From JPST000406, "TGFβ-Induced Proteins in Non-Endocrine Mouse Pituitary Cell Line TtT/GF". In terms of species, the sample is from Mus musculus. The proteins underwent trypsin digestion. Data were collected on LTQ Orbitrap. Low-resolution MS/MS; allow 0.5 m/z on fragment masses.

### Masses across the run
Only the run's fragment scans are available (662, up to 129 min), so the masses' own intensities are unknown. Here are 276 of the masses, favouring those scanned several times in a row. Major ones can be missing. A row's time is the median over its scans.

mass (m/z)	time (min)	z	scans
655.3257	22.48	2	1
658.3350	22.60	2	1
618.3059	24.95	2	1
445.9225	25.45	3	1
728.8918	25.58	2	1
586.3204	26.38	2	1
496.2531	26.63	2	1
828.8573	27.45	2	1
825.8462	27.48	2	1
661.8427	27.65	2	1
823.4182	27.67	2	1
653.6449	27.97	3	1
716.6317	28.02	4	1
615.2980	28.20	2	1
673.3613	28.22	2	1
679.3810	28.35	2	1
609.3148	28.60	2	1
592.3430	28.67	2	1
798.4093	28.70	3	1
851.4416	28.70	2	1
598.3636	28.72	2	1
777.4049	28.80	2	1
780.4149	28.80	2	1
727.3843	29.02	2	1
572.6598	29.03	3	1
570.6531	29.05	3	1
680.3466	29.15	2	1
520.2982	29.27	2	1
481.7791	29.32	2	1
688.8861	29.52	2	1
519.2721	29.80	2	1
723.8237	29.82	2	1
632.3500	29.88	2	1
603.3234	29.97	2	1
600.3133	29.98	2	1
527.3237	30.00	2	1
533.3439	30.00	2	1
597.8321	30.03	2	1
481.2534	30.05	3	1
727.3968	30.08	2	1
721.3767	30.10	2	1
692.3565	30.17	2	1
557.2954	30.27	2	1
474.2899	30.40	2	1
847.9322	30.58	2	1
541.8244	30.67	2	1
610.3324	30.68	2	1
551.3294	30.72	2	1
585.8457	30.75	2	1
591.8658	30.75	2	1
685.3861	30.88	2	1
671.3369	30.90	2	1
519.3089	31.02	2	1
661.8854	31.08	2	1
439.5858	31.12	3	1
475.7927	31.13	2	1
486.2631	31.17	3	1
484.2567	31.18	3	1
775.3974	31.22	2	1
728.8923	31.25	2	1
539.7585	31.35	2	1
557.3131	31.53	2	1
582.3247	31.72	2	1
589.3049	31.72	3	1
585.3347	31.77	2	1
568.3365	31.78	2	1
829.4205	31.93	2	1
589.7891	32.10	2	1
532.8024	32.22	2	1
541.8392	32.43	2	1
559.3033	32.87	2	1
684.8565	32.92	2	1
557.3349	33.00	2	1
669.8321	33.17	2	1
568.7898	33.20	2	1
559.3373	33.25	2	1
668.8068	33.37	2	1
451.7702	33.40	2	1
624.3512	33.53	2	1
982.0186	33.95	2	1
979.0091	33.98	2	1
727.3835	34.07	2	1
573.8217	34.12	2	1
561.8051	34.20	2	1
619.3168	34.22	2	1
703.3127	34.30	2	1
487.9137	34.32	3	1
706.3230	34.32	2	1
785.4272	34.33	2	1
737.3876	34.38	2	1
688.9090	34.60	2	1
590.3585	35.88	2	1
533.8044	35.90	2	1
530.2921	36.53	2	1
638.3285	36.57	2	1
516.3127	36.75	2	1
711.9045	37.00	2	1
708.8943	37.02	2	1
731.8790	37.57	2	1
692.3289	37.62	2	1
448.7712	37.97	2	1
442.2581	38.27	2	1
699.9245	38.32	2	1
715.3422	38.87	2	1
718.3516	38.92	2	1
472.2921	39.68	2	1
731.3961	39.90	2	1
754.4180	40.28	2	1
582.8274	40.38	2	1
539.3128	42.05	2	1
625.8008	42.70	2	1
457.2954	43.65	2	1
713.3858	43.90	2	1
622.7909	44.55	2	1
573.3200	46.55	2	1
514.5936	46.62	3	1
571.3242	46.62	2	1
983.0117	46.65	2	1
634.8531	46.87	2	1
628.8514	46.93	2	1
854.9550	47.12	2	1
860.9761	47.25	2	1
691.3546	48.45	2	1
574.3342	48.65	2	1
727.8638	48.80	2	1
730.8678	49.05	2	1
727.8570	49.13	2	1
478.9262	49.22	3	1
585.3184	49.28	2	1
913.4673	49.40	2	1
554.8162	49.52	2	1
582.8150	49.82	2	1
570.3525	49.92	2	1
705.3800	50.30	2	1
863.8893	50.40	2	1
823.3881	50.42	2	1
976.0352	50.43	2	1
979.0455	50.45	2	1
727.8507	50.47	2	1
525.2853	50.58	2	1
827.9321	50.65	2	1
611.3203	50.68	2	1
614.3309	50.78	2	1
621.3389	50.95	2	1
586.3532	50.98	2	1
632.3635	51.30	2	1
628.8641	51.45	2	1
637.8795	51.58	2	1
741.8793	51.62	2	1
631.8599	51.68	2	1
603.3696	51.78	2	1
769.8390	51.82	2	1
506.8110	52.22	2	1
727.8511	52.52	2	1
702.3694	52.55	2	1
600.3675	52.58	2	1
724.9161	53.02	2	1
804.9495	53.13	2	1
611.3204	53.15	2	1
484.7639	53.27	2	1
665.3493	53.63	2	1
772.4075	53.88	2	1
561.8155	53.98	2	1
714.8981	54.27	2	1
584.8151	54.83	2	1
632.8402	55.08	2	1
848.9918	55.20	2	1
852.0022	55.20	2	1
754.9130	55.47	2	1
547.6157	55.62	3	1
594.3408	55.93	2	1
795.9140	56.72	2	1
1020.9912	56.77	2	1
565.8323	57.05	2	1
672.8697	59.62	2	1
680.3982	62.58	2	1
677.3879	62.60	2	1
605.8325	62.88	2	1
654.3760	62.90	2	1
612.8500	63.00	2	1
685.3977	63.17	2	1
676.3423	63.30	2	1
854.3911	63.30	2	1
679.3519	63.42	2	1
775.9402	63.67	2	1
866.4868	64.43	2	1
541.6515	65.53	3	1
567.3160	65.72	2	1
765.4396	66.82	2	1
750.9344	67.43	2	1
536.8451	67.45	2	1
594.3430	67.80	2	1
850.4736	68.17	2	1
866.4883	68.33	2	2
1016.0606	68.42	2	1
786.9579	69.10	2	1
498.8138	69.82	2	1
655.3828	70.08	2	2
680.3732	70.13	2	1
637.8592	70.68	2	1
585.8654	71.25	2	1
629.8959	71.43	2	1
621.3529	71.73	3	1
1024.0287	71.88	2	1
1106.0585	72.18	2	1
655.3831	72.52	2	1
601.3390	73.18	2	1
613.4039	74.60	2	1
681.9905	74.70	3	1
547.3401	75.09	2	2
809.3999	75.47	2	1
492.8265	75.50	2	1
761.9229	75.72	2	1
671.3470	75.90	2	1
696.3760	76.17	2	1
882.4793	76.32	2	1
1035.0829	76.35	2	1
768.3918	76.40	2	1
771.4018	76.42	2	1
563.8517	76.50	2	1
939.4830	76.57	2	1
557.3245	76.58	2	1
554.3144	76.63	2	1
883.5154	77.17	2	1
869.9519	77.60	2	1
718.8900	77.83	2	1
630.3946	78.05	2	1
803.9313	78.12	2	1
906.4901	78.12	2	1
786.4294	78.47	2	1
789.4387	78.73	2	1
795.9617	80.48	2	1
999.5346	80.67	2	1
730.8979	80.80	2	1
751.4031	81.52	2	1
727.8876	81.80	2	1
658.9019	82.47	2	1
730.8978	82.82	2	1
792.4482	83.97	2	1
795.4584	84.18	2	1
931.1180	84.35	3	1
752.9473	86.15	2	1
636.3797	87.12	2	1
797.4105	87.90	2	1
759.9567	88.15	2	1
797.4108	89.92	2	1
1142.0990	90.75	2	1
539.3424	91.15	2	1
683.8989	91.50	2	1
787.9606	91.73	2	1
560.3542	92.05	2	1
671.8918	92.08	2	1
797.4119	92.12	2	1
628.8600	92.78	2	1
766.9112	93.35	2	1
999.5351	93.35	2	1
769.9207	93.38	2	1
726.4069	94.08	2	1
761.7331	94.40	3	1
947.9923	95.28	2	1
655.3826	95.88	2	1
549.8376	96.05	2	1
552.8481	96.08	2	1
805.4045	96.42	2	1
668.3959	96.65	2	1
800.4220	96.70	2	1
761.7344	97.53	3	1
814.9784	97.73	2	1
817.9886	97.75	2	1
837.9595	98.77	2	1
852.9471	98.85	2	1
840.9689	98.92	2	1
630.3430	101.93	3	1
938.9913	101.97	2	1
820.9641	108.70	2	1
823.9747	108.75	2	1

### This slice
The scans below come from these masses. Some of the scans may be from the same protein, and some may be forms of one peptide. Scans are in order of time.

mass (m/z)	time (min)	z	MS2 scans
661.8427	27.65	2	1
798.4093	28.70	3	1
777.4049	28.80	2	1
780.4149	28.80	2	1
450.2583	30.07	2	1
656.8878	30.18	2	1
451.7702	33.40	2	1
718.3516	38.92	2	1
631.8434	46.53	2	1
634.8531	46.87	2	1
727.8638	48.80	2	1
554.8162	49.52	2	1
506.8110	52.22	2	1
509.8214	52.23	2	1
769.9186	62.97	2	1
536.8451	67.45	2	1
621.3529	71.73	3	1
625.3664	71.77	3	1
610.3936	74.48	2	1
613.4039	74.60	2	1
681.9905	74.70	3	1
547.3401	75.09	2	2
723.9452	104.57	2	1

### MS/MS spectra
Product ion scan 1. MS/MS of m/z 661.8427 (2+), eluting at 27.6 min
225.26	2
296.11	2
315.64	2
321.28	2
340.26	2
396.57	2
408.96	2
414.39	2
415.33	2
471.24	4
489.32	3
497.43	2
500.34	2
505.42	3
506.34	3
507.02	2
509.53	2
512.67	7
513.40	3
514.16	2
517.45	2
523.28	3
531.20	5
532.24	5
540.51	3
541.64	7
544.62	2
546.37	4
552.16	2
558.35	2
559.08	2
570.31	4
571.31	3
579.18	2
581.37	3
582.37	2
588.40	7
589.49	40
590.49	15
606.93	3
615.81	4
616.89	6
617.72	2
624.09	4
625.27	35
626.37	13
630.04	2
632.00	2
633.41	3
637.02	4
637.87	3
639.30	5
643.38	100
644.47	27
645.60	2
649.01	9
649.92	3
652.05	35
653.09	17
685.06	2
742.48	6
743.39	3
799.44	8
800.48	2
Annotated peaks:
558.35	y(6)+
742.48	y(8)+
799.44	y(9)+
581.37	b(7)+
743.39	y(8)+ isotope
800.48	y(9)+ isotope
Proposed peptide: GPSGPQGPSGPPGPK(+6) [confident]

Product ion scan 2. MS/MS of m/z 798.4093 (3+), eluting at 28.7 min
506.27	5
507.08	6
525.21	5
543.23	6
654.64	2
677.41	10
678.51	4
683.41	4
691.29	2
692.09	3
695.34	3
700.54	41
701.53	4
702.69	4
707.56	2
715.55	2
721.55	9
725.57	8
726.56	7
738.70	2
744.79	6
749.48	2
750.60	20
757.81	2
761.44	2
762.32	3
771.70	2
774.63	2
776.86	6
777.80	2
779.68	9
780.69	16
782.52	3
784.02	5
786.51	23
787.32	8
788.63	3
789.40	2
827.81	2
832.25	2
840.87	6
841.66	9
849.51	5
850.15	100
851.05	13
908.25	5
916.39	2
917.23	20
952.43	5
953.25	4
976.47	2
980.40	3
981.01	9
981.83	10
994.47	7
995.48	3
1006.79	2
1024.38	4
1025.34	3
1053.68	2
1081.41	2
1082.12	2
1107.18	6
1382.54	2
Annotated peaks:
677.41	y(6)+
700.54	y(13)++
757.81	y(14)++
850.15	y(16)++
917.23	y(17)++
952.43	y(18)++
981.01	y(19)++
721.55	y(22)+++
750.60	y(23)+++
779.68	y(24)+++
695.34	b(9)+
994.47	b(12)+
1382.54	b(16)+
1107.18	b(24)++
543.23	b(8)-H2O+
678.51	y(6)+ isotope
995.48	b(12)+ isotope
Proposed peptide: GSSGGSGAK(+6)PSDTASEATR(+6)PATLNR(+6) [confident]

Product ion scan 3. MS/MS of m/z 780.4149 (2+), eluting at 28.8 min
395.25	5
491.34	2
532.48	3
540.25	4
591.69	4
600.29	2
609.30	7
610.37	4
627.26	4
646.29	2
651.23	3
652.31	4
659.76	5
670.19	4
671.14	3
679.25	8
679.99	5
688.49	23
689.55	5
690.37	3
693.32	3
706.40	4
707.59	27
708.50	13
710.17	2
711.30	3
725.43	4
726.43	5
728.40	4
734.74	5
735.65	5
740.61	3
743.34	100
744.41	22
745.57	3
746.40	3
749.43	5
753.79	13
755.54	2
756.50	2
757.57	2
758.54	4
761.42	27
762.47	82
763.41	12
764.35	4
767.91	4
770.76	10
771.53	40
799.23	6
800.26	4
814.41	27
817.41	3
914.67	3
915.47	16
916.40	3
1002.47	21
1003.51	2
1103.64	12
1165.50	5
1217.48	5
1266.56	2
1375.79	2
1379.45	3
Annotated peaks:
395.25	y(3)+
646.29	y(5)+
743.34	y(6)+
814.41	y(7)+
915.47	y(8)+
1002.47	y(9)+
1103.64	y(10)+
609.30	y(11)++
659.76	y(12)++
1375.79	y(13)+
688.49	y(13)++
746.40	b(8)+
817.41	b(9)+
1165.50	b(12)+
1266.56	b(13)+
725.43	y(6)-H2O+
726.43	y(6)-NH3+
540.25	b(6)-H2O+
627.26	b(7)-H2O+
728.40	b(8)-H2O+
771.53	prec-H2O++
744.41	y(6)+ isotope
916.40	y(8)+ isotope
1003.51	y(9)+ isotope
Proposed peptide: ALGTNTSTAPNHTLR(+6) [confident]

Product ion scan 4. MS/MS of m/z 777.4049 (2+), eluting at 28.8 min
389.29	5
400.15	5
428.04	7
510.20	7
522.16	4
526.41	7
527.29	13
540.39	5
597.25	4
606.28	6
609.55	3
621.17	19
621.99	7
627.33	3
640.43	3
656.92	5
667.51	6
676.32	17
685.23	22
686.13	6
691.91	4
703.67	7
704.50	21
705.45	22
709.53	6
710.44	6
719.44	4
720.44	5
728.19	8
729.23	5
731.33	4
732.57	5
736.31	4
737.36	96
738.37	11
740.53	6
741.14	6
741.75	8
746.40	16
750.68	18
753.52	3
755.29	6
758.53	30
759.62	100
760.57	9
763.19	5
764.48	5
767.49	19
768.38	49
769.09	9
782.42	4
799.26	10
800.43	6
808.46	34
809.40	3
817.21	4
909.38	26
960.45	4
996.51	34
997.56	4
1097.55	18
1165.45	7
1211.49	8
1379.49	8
Relative to scan 3, the neutral mass is about 6.02 Da lighter. Shared peaks include scan 3's b(8)+, b(9)+ and b(12)+. Moved by the same mass: scan 3's y(3)+ to 389.29, y(5)+ to 640.43, y(6)+ to 737.36, y(7)+ to 808.46, y(8)+ to 909.38.
Annotated peaks:
389.29	y(3)+
526.41	y(4)+
640.43	y(5)+
737.36	y(6)+
808.46	y(7)+
909.38	y(8)+
996.51	y(9)+
1097.55	y(10)+
1211.49	y(11)+
606.28	y(11)++
656.92	y(12)++
685.23	y(13)++
741.75	y(14)++
746.40	b(8)+
817.21	b(9)+
1165.45	b(12)+
1379.49	b(14)+
719.44	y(6)-H2O+
720.44	y(6)-NH3+
676.32	y(13)-H2O++
627.33	b(7)-H2O+
728.19	b(8)-H2O+
799.26	b(9)-H2O+
768.38	prec-H2O++
738.37	y(6)+ isotope
809.40	y(7)+ isotope
997.56	y(9)+ isotope
Proposed peptide: ALGTNTSTAPNHTLR [confident]

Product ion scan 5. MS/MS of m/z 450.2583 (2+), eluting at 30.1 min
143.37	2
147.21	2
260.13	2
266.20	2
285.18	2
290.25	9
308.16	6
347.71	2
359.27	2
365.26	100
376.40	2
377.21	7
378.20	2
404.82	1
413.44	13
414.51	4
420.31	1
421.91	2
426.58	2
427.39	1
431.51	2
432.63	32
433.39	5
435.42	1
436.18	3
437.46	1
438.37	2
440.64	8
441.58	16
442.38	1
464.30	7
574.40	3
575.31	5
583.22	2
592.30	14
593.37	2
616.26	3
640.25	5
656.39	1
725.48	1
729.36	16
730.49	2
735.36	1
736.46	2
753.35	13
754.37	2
Annotated peaks:
147.21	y(1)+
464.30	y(4)+
592.30	y(5)+
729.36	y(6)+
365.26	y(6)++
421.91	y(7)++
308.16	b(3)+
436.18	b(4)+
640.25	b(6)+
753.35	b(7)+
377.21	b(7)++
574.40	y(5)-H2O+
575.31	y(5)-NH3+
290.25	b(3)-H2O+
593.37	y(5)+ isotope
730.49	y(6)+ isotope
754.37	b(7)+ isotope
Proposed peptide: GIHQGFLK [confident]

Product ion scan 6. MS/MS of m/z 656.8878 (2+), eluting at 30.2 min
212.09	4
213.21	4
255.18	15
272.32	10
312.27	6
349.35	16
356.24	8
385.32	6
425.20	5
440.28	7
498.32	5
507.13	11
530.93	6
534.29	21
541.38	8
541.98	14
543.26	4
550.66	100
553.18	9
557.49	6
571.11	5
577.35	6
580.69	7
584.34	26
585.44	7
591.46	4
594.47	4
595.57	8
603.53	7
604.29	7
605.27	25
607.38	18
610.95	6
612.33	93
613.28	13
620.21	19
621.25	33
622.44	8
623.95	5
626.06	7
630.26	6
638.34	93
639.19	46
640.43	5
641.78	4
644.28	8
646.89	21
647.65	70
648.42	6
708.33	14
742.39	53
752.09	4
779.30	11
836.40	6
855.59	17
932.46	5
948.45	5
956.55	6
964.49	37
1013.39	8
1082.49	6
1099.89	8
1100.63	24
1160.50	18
Annotated peaks:
349.35	y(3)+
534.29	y(5)+
605.27	y(6)+
742.39	y(7)+
855.59	y(8)+
956.55	y(9)+
507.13	y(10)++
1100.63	y(11)+
550.66	y(11)++
607.38	y(12)++
708.33	b(7)+
779.30	b(8)+
836.40	b(9)+
964.49	b(10)+
1160.50	b(12)+
1082.49	y(11)-H2O+
541.98	y(11)-H2O++
440.28	b(5)-H2O+
553.18	b(6)-H2O+
272.32	a(3)+
647.65	prec-H2O++
Proposed peptide: VLSGTIHAGQPVK(+6) [confident]

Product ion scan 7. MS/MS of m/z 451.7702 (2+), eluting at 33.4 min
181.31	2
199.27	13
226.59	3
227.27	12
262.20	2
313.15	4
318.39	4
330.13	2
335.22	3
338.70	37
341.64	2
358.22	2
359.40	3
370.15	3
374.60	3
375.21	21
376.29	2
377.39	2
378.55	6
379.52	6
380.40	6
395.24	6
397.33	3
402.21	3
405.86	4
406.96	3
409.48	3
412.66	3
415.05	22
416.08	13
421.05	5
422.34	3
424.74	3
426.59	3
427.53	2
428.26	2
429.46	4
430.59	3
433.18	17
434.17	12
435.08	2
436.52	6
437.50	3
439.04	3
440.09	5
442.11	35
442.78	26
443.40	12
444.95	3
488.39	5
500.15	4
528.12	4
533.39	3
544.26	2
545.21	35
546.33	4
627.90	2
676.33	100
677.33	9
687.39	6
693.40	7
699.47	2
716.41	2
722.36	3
Annotated peaks:
375.21	y(3)+
488.39	y(4)+
545.21	y(5)+
676.33	y(6)+
338.70	y(6)++
227.27	b(2)+
415.05	b(4)+
722.36	b(7)+
199.27	a(2)+
442.78	prec-H2O++
376.29	y(3)+ isotope
546.33	y(5)+ isotope
677.33	y(6)+ isotope
Proposed peptide: LIMGIGHR(+6) [confident]

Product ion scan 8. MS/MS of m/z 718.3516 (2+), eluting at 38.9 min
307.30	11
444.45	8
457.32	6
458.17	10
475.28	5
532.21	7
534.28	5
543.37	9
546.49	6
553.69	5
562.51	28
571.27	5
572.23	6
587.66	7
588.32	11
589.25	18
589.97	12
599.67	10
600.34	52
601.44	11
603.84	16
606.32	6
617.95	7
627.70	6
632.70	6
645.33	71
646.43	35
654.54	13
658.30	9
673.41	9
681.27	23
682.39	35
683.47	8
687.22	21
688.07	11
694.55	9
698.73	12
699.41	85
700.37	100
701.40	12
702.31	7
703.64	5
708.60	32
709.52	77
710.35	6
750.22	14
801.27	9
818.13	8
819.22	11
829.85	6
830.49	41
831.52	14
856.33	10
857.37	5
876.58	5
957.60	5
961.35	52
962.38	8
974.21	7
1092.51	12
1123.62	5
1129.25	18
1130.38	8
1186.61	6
Annotated peaks:
307.30	y(3)+
543.37	y(5)+
600.34	y(6)+
699.41	y(7)+
830.49	y(8)+
961.35	y(9)+
1092.51	y(10)+
603.84	y(11)++
654.54	y(12)++
475.28	b(5)+
606.32	b(6)+
1186.61	b(12)+
645.33	y(12)-H2O++
457.32	b(5)-H2O+
458.17	b(5)-NH3+
588.32	b(6)-H2O+
589.25	b(6)-NH3+
819.22	b(8)-NH3+
709.52	prec-H2O++
601.44	y(6)+ isotope
831.52	y(8)+ isotope
962.38	y(9)+ isotope
Proposed peptide: AGTNMMMVGVHGPK(+6) [confident]

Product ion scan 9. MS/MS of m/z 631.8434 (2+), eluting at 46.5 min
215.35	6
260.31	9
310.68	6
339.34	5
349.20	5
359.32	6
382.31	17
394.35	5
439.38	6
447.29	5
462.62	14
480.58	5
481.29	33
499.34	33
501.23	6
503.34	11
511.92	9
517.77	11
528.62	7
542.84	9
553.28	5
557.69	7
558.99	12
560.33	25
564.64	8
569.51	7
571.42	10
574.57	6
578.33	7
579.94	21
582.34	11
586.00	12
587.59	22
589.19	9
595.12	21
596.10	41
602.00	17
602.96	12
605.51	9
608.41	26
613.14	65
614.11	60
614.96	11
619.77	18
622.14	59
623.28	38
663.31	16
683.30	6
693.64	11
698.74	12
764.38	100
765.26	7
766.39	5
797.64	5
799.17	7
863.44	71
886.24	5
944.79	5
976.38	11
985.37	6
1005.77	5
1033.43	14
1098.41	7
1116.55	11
Annotated peaks:
260.31	y(2)+
359.32	y(3)+
503.34	y(5)+
663.31	y(6)+
764.38	y(7)+
863.44	y(8)+
976.38	y(9)+
1033.43	y(10)+
517.77	y(10)++
596.10	y(12)++
499.34	b(6)+
1116.55	b(12)+
481.29	b(6)-H2O+
582.34	b(7)-H2O+
985.37	b(11)-H2O+
765.26	y(7)+ isotope
Proposed peptide: ASAGLVTC(cam)GSVLK [confident]

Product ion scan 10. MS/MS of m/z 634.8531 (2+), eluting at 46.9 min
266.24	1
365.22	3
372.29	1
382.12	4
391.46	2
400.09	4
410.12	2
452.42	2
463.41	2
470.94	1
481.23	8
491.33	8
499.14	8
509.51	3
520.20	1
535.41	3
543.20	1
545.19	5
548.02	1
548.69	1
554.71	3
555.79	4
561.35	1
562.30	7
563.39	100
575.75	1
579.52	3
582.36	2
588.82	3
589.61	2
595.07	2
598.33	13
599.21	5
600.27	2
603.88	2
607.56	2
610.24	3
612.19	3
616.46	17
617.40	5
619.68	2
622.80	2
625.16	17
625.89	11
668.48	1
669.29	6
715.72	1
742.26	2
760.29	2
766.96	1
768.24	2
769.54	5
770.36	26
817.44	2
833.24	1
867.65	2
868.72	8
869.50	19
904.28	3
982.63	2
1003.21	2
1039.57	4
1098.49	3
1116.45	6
Against scan 9, this peptide measures about 6.02 Da heavier. Shared peaks include that scan's b(6)+ and b(12)+. Shifted by that mass: scan 9's y(3)+ to 365.22, y(6)+ to 669.29, y(7)+ to 770.36, y(8)+ to 869.50, y(10)+ to 1039.57.
Annotated peaks:
365.22	y(3)+
452.42	y(4)+
669.29	y(6)+
770.36	y(7)+
869.50	y(8)+
1039.57	y(10)+
555.79	y(11)++
400.09	b(5)+
499.14	b(6)+
904.28	b(10)+
1116.45	b(12)+
491.33	y(5)-H2O+
382.12	b(5)-H2O+
481.23	b(6)-H2O+
582.36	b(7)-H2O+
1098.49	b(12)-H2O+
625.89	prec-H2O++
Proposed peptide: ASAGLVTC(cam)GSVLK(+6) [confident]

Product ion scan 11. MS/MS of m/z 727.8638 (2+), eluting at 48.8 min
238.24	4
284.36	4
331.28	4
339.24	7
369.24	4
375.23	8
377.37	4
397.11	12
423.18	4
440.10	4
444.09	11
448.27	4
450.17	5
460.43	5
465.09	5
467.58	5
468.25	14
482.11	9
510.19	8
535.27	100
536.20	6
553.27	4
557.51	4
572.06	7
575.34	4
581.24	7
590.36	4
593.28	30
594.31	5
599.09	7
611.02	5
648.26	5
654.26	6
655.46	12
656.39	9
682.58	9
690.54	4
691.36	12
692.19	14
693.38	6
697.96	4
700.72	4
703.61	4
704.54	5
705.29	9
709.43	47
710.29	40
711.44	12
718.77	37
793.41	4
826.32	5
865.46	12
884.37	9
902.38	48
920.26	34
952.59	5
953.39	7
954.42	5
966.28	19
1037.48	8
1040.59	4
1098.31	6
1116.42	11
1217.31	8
Annotated peaks:
339.24	y(3)+
535.27	y(5)+
648.26	y(6)+
705.29	y(7)+
865.46	y(8)+
966.28	y(9)+
1037.48	y(10)+
920.26	b(9)+
1116.42	b(11)+
1217.31	b(12)+
572.06	b(6)-H2O+
1098.31	b(11)-H2O+
718.77	prec-H2O++
536.20	y(5)+ isotope
Proposed peptide: GSLC(cam)ATC(cam)GLPVTGR(+6) [confident]

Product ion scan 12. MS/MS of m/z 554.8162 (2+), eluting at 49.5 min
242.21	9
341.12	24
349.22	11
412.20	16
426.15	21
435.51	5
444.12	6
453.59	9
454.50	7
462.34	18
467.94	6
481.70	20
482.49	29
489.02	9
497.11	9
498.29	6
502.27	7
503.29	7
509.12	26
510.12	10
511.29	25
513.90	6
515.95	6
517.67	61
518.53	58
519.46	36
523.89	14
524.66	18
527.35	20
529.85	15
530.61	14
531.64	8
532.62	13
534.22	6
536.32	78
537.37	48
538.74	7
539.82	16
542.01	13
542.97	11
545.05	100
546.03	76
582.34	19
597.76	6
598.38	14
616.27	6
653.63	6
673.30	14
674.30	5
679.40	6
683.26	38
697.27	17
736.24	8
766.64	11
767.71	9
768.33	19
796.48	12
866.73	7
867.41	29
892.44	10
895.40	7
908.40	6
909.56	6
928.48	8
Annotated peaks:
341.12	y(2)+
412.20	y(3)+
511.29	y(4)+
582.34	y(5)+
683.26	y(6)+
796.48	y(7)+
426.15	b(5)+
527.35	b(6)+
598.38	b(7)+
697.27	b(8)+
768.33	b(9)+
928.48	b(10)+
892.44	y(8)-NH3+
509.12	b(6)-H2O+
679.40	b(8)-H2O+
510.12	b(6)-H2O+ isotope
Proposed peptide: GAALITAVAC(cam)R(+6) [confident]

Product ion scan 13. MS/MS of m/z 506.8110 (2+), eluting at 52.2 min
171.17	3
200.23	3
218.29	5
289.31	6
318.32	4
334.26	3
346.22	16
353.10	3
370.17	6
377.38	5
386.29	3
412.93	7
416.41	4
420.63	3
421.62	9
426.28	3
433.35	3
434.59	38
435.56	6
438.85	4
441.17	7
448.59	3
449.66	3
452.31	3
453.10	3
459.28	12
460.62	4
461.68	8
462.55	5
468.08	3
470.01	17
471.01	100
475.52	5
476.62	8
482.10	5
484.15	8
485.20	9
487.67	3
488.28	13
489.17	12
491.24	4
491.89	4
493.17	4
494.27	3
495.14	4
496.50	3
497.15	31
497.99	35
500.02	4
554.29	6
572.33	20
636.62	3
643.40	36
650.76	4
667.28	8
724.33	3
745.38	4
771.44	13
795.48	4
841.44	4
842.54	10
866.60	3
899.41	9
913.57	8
Annotated peaks:
346.22	y(4)+
459.28	y(5)+
572.33	y(6)+
643.40	y(7)+
771.44	y(8)+
842.54	y(9)+
421.62	y(9)++
899.41	y(10)+
171.17	b(2)+
370.17	b(4)+
441.17	b(5)+
554.29	b(6)+
667.28	b(7)+
724.33	b(8)+
795.48	b(9)+
866.60	b(10)+
353.10	b(4)-NH3+
497.99	prec-H2O++
Proposed peptide: LGAQALLGAAK [confident]

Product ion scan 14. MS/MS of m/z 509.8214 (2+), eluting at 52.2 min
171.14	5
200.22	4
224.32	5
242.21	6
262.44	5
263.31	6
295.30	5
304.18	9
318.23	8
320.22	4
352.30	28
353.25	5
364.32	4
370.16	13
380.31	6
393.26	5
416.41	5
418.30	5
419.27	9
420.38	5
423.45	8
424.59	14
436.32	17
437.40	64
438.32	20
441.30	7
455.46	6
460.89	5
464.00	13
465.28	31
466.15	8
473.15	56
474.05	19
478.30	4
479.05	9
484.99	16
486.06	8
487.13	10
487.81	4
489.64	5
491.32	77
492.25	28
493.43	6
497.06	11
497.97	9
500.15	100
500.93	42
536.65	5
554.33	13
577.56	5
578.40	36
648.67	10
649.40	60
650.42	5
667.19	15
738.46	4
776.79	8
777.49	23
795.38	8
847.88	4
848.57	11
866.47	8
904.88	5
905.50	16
Against scan 13, this peptide measures about 6.02 Da heavier. The peaks in common include that scan's b(2)+, b(4)+, b(5)+, b(6)+, b(9)+ and b(10)+. Shifted by that mass: that scan's y(4)+ to 352.30, y(5)+ to 465.28, y(6)+ to 578.40, y(7)+ to 649.40, y(8)+ to 777.49.
Annotated peaks:
295.30	y(3)+
352.30	y(4)+
465.28	y(5)+
578.40	y(6)+
649.40	y(7)+
777.49	y(8)+
848.57	y(9)+
905.50	y(10)+
171.14	b(2)+
242.21	b(3)+
370.16	b(4)+
441.30	b(5)+
554.33	b(6)+
795.38	b(9)+
866.47	b(10)+
466.15	y(5)+ isotope
Proposed peptide: LGAQALLGAAK(+6) [confident]

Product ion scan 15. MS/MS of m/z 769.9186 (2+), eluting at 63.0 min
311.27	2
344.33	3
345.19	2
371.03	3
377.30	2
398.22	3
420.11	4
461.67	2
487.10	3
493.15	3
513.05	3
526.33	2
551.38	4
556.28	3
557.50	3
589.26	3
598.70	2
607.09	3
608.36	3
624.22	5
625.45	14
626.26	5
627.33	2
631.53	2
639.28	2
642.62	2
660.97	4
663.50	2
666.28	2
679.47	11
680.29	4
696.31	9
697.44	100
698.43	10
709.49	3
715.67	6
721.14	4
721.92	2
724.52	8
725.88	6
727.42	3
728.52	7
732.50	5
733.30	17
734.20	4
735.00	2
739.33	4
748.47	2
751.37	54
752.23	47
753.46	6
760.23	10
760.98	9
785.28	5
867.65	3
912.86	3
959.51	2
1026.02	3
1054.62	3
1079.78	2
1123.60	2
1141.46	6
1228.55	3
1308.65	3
Annotated peaks:
311.27	y(3)+
398.22	y(4)+
556.28	y(6)+
785.28	y(8)+
371.03	b(3)+
513.05	b(5)+
1054.62	b(10)+
1141.46	b(11)+
1228.55	b(12)+
666.28	y(7)-H2O+
608.36	b(6)-H2O+
1123.60	b(11)-H2O+
760.98	prec-H2O++
Proposed peptide: AIWAALQTQASSSAK(+6) [likely]

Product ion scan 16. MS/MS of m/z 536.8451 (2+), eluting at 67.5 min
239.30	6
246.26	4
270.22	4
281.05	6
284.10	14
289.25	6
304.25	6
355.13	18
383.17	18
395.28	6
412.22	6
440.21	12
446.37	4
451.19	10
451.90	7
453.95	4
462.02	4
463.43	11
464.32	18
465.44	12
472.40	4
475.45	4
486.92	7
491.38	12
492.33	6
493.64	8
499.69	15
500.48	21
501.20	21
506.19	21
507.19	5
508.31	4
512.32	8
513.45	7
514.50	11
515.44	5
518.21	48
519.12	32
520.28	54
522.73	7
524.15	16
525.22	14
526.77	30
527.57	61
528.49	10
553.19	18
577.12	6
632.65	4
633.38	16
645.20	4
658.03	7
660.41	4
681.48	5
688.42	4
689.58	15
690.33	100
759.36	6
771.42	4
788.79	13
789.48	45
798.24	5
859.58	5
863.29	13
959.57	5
Annotated peaks:
520.28	y(5)+
633.38	y(6)+
690.33	y(7)+
789.48	y(8)+
395.28	y(8)++
959.57	y(10)+
284.10	b(3)+
383.17	b(4)+
440.21	b(5)+
553.19	b(6)+
771.42	y(8)-H2O+
355.13	a(4)+
412.22	a(5)+
527.57	prec-H2O++
Proposed peptide: IGIVGLPNVGK(+6) [confident]

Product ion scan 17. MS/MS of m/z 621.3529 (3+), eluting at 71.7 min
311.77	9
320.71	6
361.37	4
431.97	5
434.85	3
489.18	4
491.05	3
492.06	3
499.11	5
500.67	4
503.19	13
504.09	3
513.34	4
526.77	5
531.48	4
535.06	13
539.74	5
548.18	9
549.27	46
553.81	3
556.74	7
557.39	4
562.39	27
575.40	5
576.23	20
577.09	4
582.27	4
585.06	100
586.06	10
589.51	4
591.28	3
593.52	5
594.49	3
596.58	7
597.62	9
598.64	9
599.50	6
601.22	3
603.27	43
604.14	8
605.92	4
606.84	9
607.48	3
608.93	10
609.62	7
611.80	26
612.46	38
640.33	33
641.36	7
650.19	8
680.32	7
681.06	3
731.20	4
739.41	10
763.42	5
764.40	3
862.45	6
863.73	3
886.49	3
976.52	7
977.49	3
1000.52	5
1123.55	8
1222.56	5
Annotated peaks:
503.19	y(4)+
640.33	y(5)+
739.41	y(6)+
886.49	y(7)+
1000.52	y(8)+
500.67	y(8)++
606.84	y(10)++
650.19	b(6)+
763.42	b(7)+
862.45	b(8)+
976.52	b(9)+
1123.55	b(10)+
562.39	b(10)++
1222.56	b(11)+
611.80	b(11)++
680.32	b(12)++
597.62	y(15)+++ or y(10)-H2O++
603.27	b(11)-H2O++ or b(11)-NH3++
504.09	y(4)+ isotope
641.36	y(5)+ isotope
764.40	b(7)+ isotope
977.49	b(9)+ isotope
Proposed peptide: APIRPDIVNFVHTNLR [confident]

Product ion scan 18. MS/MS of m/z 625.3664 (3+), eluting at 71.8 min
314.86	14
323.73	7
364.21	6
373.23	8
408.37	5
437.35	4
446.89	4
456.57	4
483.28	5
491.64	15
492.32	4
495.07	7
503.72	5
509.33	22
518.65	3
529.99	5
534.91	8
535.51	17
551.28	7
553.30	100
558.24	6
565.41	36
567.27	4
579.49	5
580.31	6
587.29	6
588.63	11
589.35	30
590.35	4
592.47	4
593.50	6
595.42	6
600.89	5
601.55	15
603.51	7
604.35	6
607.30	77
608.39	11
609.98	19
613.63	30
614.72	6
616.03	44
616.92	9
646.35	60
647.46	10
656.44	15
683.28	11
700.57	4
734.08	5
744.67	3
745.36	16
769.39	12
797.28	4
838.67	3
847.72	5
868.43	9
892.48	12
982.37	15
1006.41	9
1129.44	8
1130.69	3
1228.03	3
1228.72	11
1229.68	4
Annotated peaks:
408.37	y(3)+
509.33	y(4)+
646.35	y(5)+
323.73	y(5)++
745.36	y(6)+
373.23	y(6)++
892.48	y(7)+
446.89	y(7)++
1006.41	y(8)+
503.72	y(8)++
553.30	y(9)++
609.98	y(10)++
656.44	b(6)+
769.39	b(7)+
868.43	b(8)+
491.64	b(9)++
565.41	b(10)++
1228.72	b(11)+
683.28	b(12)++
734.08	b(13)++
647.46	y(5)+ isotope
1229.68	b(11)+ isotope
Proposed peptide: APIR(+6)PDIVNFVHTNLR(+6) [confident]

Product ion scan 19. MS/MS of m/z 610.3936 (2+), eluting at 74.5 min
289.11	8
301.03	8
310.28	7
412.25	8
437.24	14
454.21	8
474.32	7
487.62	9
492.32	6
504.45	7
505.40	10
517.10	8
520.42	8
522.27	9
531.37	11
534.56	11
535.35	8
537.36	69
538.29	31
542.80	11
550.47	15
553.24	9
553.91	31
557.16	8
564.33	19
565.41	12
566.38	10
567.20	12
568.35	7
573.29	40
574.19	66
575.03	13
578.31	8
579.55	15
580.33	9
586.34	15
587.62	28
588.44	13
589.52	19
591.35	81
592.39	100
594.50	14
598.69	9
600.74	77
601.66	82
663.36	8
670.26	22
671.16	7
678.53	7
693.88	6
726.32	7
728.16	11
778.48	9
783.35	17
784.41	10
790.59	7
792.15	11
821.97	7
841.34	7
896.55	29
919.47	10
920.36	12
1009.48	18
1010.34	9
Annotated peaks:
301.03	y(3)+
557.16	y(5)+
670.26	y(6)+
783.35	y(7)+
896.55	y(8)+
1009.48	y(9)+
505.40	y(9)++
553.91	y(10)++
437.24	b(4)+
550.47	b(5)+
663.36	b(6)+
919.47	b(8)+
601.66	prec-H2O++
671.16	y(6)+ isotope
784.41	y(7)+ isotope
1010.34	y(9)+ isotope
Proposed peptide: IPILLIQQPGK [confident]

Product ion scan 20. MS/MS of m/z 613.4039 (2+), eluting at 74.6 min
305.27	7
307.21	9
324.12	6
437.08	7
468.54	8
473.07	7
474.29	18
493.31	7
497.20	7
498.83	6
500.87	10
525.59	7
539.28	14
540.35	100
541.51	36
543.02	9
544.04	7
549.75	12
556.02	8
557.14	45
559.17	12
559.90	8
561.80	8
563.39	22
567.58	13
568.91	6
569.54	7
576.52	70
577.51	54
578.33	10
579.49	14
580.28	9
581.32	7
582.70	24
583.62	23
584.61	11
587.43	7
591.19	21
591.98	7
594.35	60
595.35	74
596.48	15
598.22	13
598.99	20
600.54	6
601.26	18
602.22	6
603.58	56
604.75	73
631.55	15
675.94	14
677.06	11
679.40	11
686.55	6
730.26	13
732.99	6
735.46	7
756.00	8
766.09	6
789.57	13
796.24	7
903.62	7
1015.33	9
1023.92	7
Annotated peaks:
307.21	y(3)+
563.39	y(5)+
789.57	y(7)+
557.14	y(10)++
324.12	b(3)+
604.75	prec-H2O++
Proposed peptide: IPILLIQQPGK(+6) [possible]

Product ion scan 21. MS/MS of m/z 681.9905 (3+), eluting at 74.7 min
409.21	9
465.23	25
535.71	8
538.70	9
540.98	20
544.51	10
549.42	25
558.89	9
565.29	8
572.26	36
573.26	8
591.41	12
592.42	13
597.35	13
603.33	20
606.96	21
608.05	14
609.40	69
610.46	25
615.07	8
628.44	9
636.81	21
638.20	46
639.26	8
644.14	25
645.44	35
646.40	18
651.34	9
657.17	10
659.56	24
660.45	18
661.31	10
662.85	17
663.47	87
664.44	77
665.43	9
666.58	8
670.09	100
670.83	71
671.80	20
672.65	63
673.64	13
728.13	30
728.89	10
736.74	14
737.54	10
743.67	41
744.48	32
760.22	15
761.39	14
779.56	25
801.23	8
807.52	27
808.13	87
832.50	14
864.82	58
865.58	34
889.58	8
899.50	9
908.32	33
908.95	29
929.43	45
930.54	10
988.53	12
Annotated peaks:
409.21	y(3)+
572.26	y(4)+
832.50	y(6)+
929.43	y(7)+
743.67	y(11)++
779.56	y(12)++
808.13	y(13)++
864.82	y(14)++
908.32	y(15)++
606.96	b(12)++
736.74	b(14)++
573.26	y(4)+ isotope
930.54	y(7)+ isotope
Proposed peptide: GGNSNGALC(cam)HFPFLYNNR(+6) [confident]

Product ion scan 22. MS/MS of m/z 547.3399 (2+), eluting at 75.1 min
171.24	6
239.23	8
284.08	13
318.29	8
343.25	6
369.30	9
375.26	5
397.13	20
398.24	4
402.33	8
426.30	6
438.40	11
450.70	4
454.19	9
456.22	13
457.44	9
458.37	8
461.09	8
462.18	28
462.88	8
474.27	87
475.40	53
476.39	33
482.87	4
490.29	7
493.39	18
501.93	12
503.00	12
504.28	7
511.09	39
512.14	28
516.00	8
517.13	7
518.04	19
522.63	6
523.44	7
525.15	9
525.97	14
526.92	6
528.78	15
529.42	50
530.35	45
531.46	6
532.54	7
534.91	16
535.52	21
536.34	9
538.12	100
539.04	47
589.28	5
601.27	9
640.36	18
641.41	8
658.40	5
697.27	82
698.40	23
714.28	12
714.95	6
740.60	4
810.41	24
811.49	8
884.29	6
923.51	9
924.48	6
Annotated peaks:
493.39	y(5)+
640.36	y(6)+
697.27	y(7)+
810.41	y(8)+
923.51	y(9)+
462.18	y(9)++
171.24	b(2)+
284.08	b(3)+
397.13	b(4)+
454.19	b(5)+
601.27	b(6)+
884.29	b(9)+
369.30	a(4)+
426.30	a(5)+
538.12	prec-H2O++
398.24	b(4)+ isotope
641.41	y(6)+ isotope
811.49	y(8)+ isotope
924.48	y(9)+ isotope
Proposed peptide: VALIGFPSVGK(+6) [confident]

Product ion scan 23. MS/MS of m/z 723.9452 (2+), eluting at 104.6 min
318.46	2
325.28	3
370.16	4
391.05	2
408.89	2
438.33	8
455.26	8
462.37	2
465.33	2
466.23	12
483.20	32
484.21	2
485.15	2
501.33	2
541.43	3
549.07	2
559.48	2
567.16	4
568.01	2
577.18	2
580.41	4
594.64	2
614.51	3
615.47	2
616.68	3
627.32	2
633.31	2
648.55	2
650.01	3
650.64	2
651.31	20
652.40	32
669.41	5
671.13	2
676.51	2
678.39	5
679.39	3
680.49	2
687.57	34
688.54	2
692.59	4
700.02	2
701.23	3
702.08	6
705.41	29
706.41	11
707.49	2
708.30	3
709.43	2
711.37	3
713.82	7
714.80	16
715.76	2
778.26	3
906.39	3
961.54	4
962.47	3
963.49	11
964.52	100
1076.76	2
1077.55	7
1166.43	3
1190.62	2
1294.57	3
Annotated peaks:
541.43	y(4)+
669.41	y(5)+
964.52	y(8)+
1077.55	y(9)+
370.16	b(4)+
483.20	b(5)+
580.41	b(6)+
778.26	b(8)+
906.39	b(9)+
1166.43	b(11)+
1294.57	b(12)+
652.40	y(5)-NH3+
465.33	b(5)-H2O+
466.23	b(5)-NH3+
455.26	a(5)+
651.31	y(5)-H2O+ or a(7)+
714.80	prec-H2O++
484.21	b(5)+ isotope
Proposed peptide: AGQLLPVVQFLQK(+6) [confident]

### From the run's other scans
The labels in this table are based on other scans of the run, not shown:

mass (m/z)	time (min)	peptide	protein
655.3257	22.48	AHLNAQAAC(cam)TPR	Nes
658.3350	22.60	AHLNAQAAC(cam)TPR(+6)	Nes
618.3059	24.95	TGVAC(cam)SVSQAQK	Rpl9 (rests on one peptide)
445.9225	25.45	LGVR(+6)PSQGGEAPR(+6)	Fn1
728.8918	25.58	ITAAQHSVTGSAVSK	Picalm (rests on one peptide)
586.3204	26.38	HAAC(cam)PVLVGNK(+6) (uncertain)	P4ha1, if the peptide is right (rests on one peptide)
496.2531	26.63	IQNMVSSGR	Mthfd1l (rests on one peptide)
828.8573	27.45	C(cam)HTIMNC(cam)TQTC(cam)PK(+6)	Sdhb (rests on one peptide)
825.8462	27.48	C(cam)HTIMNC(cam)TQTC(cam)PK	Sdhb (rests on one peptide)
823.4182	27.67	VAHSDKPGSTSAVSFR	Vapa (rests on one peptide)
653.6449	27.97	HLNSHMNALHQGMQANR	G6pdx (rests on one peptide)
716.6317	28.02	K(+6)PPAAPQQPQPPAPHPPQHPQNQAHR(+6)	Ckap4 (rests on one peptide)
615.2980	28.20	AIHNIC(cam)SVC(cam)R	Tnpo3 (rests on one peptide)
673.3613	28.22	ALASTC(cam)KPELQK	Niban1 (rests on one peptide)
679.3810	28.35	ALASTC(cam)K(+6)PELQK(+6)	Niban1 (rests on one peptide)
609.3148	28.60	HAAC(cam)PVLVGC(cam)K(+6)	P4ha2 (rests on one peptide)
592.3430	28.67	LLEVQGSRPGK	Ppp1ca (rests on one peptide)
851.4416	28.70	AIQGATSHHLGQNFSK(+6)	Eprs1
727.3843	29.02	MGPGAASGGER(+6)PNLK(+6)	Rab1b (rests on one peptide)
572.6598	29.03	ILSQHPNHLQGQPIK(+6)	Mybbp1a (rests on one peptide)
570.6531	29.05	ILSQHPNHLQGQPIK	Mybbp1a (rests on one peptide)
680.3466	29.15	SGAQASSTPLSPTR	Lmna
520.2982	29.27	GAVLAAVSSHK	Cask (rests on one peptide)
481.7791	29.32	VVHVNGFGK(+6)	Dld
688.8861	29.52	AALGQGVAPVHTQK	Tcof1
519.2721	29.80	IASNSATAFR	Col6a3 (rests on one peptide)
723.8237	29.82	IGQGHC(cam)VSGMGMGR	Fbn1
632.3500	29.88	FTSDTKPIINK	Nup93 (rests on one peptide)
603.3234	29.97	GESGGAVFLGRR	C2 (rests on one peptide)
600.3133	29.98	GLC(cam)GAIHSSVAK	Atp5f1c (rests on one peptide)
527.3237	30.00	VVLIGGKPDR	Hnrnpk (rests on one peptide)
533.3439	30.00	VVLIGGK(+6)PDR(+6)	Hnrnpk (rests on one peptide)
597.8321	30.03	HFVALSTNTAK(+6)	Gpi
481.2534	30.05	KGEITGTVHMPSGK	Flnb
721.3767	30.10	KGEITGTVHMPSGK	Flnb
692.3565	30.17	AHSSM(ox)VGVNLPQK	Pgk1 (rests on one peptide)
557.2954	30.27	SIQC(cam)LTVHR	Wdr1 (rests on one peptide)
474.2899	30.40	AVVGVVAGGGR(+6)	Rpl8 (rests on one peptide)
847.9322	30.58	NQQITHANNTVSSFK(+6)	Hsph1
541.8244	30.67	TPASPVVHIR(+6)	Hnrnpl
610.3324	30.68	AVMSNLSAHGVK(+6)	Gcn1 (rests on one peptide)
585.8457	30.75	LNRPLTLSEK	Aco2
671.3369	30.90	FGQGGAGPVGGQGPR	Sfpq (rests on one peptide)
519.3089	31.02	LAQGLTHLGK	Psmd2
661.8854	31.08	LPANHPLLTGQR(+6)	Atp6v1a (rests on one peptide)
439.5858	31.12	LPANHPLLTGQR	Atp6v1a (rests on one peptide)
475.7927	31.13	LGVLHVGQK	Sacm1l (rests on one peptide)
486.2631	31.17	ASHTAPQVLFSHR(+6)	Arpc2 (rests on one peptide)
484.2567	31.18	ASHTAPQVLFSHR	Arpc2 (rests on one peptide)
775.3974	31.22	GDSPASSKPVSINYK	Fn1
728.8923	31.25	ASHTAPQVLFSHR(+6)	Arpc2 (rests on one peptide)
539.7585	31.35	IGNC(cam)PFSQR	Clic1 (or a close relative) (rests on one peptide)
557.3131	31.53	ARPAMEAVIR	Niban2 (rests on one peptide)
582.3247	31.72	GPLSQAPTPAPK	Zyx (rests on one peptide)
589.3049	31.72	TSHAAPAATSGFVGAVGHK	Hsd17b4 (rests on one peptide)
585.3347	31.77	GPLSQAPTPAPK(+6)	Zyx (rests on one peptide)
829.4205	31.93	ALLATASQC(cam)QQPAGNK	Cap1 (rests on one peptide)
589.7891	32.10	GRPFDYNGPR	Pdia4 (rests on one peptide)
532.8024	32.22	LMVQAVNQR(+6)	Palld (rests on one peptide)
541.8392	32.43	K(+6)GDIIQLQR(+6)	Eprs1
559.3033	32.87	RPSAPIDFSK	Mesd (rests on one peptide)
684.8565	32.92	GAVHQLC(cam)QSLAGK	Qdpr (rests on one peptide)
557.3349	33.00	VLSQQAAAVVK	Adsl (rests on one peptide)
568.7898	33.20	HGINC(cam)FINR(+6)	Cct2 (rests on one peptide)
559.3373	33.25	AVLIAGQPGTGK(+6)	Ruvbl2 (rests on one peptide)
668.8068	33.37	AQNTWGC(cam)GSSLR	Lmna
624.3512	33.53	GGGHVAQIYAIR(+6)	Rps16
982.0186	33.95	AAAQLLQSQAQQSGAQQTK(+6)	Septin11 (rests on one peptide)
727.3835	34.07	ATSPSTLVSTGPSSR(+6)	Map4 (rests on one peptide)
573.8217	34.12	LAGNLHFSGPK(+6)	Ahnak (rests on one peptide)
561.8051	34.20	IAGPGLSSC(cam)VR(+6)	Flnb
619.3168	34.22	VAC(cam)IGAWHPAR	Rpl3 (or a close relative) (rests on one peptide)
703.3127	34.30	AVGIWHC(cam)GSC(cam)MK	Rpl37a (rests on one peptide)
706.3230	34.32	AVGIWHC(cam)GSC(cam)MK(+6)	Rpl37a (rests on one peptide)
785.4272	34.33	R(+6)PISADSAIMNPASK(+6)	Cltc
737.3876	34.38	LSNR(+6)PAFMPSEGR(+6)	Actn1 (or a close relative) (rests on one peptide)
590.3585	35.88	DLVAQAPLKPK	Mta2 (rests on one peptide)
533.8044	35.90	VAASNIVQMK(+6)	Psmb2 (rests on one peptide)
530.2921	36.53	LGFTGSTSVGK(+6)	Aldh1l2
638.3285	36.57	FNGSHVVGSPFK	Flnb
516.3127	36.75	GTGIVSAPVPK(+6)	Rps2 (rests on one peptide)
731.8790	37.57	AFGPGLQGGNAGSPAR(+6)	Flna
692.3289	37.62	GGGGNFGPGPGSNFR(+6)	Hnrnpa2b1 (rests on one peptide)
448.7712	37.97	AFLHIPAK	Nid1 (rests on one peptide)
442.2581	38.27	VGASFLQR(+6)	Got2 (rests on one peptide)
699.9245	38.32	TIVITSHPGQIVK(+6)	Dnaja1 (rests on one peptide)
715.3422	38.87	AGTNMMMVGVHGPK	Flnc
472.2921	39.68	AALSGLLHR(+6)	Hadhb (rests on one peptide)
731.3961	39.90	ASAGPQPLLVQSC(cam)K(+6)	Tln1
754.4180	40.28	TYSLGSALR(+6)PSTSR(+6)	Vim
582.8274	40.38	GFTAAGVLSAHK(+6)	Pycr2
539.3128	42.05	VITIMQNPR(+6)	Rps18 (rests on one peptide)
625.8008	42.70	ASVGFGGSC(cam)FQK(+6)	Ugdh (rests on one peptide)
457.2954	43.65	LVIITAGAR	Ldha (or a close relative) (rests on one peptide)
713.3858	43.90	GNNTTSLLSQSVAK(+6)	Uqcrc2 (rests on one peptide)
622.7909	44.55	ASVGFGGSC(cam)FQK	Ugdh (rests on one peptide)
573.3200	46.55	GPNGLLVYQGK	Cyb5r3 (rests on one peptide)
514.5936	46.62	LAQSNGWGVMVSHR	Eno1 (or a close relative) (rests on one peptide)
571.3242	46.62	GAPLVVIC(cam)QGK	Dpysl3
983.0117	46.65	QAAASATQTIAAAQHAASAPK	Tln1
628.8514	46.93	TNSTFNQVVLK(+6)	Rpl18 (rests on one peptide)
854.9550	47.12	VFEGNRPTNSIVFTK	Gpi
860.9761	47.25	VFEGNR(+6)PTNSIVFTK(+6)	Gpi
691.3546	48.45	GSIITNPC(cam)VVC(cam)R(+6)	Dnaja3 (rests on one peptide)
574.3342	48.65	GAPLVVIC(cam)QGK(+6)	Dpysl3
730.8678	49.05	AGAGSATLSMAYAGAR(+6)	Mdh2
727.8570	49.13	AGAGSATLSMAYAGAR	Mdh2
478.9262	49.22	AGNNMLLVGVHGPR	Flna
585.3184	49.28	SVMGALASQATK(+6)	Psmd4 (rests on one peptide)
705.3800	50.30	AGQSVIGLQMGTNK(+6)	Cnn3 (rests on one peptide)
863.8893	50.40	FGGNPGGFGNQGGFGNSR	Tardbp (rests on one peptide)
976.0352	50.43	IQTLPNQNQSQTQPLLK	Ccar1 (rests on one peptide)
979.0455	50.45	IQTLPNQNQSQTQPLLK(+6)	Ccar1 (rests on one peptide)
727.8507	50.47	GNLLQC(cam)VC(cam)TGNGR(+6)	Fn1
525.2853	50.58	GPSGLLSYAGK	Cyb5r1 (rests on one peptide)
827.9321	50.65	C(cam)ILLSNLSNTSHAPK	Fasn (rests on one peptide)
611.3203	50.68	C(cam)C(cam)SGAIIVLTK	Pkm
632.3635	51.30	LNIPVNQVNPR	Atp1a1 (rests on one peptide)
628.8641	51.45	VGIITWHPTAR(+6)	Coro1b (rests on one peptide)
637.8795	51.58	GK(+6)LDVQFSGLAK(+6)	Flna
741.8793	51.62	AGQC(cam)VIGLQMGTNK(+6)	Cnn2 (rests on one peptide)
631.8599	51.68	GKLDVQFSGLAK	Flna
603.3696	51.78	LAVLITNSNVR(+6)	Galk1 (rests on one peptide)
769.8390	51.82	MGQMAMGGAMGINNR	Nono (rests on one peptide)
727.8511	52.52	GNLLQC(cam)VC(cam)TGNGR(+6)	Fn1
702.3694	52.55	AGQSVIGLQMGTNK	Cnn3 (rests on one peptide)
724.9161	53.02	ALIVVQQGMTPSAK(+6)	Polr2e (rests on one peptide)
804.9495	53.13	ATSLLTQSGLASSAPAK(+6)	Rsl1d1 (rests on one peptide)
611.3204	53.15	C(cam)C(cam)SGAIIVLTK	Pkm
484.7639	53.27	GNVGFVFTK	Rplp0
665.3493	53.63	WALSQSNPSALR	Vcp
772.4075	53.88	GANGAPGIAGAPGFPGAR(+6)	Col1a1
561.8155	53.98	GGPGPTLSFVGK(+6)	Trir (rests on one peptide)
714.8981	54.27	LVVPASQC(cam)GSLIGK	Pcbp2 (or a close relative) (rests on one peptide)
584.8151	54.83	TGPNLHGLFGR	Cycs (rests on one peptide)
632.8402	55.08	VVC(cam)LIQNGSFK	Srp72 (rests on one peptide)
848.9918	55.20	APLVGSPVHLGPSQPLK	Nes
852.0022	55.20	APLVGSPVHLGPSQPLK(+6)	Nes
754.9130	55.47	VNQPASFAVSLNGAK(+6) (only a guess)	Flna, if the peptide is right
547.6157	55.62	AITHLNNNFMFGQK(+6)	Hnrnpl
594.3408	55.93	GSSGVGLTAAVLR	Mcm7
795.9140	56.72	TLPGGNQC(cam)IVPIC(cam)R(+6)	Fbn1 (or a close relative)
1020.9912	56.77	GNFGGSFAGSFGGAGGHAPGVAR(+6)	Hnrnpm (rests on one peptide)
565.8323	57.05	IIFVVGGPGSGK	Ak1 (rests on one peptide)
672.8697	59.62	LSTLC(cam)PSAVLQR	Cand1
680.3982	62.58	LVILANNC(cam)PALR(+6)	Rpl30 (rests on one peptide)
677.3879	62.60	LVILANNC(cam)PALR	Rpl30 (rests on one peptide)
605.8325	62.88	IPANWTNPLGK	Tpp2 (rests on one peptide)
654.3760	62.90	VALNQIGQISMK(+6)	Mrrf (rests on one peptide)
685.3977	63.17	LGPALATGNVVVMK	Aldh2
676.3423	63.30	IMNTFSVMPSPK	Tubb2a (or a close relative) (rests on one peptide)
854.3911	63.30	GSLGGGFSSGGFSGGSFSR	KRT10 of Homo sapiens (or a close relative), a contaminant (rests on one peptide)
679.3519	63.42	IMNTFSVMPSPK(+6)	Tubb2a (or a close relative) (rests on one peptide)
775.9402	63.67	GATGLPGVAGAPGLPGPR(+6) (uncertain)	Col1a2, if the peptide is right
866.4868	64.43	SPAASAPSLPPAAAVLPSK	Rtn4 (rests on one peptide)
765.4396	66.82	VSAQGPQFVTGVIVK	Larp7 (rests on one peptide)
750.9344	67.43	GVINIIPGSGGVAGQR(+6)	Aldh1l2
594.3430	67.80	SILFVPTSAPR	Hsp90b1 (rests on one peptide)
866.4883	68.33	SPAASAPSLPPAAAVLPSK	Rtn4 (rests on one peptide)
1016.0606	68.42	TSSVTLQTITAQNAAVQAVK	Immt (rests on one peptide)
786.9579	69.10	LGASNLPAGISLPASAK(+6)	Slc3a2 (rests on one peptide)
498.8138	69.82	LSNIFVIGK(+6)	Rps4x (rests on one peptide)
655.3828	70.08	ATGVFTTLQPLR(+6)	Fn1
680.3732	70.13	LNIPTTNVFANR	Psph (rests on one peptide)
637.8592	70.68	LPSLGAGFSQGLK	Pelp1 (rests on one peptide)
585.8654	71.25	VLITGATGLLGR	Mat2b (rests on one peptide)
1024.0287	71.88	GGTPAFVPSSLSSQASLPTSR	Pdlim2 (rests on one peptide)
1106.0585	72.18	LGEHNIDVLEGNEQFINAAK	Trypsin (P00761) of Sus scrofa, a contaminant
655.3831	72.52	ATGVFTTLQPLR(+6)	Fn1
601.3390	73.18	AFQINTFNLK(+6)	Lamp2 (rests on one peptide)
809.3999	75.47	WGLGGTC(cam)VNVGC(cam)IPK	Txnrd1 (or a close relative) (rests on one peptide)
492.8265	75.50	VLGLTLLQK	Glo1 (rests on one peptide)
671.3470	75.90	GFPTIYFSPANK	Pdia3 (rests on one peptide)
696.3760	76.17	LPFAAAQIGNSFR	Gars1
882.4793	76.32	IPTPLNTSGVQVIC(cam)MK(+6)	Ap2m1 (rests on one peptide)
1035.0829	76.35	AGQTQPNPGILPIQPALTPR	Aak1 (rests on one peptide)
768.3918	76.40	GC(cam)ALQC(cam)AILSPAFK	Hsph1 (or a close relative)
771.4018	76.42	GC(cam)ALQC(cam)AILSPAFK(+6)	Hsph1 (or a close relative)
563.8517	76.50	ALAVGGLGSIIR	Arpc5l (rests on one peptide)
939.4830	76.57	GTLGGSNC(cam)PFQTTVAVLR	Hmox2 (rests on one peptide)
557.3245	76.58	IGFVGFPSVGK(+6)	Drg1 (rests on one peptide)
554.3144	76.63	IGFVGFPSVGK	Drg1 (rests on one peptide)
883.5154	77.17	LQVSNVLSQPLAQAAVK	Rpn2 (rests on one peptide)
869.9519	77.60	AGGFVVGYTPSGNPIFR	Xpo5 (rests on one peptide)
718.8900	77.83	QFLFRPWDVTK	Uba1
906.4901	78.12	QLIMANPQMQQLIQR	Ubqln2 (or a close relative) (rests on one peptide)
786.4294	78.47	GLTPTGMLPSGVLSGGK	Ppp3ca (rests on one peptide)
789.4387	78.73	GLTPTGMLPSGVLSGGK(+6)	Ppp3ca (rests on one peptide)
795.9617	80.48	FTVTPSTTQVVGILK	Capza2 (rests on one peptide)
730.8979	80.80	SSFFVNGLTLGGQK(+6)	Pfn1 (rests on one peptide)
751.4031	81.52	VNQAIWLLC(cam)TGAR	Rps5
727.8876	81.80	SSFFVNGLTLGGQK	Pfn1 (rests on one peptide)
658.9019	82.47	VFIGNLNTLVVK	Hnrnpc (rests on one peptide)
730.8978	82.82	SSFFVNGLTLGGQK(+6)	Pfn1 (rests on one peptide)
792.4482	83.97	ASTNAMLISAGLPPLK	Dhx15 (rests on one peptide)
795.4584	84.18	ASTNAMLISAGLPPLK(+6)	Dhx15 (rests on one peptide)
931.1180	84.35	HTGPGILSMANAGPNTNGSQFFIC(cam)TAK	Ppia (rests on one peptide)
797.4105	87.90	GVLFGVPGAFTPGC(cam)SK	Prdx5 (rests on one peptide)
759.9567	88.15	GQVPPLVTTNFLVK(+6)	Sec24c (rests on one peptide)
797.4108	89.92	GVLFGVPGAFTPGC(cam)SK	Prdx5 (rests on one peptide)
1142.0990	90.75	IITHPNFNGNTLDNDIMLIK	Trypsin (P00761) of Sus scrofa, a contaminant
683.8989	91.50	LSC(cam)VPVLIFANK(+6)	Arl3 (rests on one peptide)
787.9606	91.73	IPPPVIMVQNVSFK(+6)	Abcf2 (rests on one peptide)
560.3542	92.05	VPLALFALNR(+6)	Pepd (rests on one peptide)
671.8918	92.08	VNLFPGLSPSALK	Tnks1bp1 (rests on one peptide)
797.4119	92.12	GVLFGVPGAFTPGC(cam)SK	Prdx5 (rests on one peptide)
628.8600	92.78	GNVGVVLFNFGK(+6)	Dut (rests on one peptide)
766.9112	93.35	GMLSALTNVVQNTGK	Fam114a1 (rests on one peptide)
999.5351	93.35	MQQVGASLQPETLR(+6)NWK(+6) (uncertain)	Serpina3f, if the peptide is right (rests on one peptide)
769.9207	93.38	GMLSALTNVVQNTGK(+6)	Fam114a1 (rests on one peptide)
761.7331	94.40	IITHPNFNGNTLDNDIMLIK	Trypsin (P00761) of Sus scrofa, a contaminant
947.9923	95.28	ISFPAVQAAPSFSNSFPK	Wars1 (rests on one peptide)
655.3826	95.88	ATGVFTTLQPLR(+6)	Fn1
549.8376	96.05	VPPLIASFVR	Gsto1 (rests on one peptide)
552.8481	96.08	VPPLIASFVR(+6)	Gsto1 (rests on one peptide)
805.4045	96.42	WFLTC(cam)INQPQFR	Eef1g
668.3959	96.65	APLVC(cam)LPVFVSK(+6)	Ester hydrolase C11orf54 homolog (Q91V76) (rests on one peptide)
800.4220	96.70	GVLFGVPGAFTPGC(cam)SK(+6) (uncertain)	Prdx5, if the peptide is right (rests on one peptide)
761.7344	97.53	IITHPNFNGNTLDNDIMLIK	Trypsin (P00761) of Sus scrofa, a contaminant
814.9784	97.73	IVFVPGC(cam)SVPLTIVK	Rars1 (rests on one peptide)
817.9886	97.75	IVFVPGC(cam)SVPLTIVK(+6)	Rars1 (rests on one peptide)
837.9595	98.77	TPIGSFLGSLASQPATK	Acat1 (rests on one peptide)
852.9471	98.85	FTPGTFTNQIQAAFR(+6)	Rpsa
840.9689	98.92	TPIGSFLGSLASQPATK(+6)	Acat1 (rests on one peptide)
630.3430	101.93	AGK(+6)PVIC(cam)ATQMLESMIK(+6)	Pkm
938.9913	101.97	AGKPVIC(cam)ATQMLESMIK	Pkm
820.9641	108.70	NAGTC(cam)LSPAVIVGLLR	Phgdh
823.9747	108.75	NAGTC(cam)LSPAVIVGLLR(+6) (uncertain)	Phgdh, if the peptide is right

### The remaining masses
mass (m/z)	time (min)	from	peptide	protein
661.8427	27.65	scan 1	GPSGPQGPSGPPGPK(+6)	Col1a1
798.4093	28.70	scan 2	GSSGGSGAK(+6)PSDTASEATR(+6)PATLNR(+6)	Eif4g1
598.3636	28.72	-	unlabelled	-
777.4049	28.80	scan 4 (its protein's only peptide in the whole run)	ALGTNTSTAPNHTLR	Ranbp2 (rests on one peptide)
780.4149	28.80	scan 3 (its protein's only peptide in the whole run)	ALGTNTSTAPNHTLR(+6)	Ranbp2 (rests on one peptide)
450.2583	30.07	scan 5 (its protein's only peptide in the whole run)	GIHQGFLK	Serpinb9b (rests on one peptide)
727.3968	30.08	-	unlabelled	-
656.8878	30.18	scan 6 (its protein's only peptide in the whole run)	VLSGTIHAGQPVK(+6)	Eftud2 (rests on one peptide)
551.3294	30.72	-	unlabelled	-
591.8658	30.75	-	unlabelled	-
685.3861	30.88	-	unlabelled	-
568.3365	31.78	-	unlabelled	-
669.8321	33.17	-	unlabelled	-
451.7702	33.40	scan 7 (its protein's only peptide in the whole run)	LIMGIGHR(+6)	Acly (rests on one peptide)
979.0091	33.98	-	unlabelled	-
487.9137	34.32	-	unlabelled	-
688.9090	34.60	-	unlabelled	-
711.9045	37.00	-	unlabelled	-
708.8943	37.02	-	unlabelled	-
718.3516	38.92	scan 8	AGTNMMMVGVHGPK(+6)	Flnc
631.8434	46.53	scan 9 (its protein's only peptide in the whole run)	ASAGLVTC(cam)GSVLK	Sdf2l1 (rests on one peptide)
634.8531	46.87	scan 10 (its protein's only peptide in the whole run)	ASAGLVTC(cam)GSVLK(+6)	Sdf2l1 (rests on one peptide)
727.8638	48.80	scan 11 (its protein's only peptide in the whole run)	GSLC(cam)ATC(cam)GLPVTGR(+6)	Tgfb1i1 (rests on one peptide)
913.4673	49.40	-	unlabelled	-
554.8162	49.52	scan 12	GAALITAVAC(cam)R(+6)	Hk2
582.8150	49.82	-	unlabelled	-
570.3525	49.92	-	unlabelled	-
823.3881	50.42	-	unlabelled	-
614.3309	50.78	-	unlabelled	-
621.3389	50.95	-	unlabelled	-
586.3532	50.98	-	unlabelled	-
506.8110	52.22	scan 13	LGAQALLGAAK	Pycr2 (or a close relative)
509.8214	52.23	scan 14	LGAQALLGAAK(+6)	Pycr2 (or a close relative)
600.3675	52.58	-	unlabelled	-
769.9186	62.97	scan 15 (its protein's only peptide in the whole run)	AIWAALQTQASSSAK(+6) (uncertain)	Uggt1, if the peptide is right (rests on one peptide)
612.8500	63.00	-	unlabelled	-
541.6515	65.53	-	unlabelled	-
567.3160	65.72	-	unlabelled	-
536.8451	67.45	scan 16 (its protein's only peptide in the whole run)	IGIVGLPNVGK(+6)	Ola1 (rests on one peptide)
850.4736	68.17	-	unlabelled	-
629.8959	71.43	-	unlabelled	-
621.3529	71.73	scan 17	APIRPDIVNFVHTNLR	Rpl4
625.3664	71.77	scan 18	APIR(+6)PDIVNFVHTNLR(+6)	Rpl4
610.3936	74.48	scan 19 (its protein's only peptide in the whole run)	IPILLIQQPGK	Pop1 (rests on one peptide)
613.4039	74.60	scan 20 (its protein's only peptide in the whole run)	IPILLIQQPGK(+6) (only a guess)	Pop1, if the peptide is right (rests on one peptide)
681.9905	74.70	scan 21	GGNSNGALC(cam)HFPFLYNNR(+6)	Fn1
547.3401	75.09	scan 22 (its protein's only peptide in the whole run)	VALIGFPSVGK(+6)	Drg2 (rests on one peptide)
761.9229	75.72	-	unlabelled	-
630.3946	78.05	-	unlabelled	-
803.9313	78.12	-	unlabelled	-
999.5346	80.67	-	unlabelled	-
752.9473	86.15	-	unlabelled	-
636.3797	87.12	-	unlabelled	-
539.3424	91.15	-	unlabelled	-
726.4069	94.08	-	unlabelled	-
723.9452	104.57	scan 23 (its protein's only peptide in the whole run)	AGQLLPVVQFLQK(+6)	Pwp2 (rests on one peptide)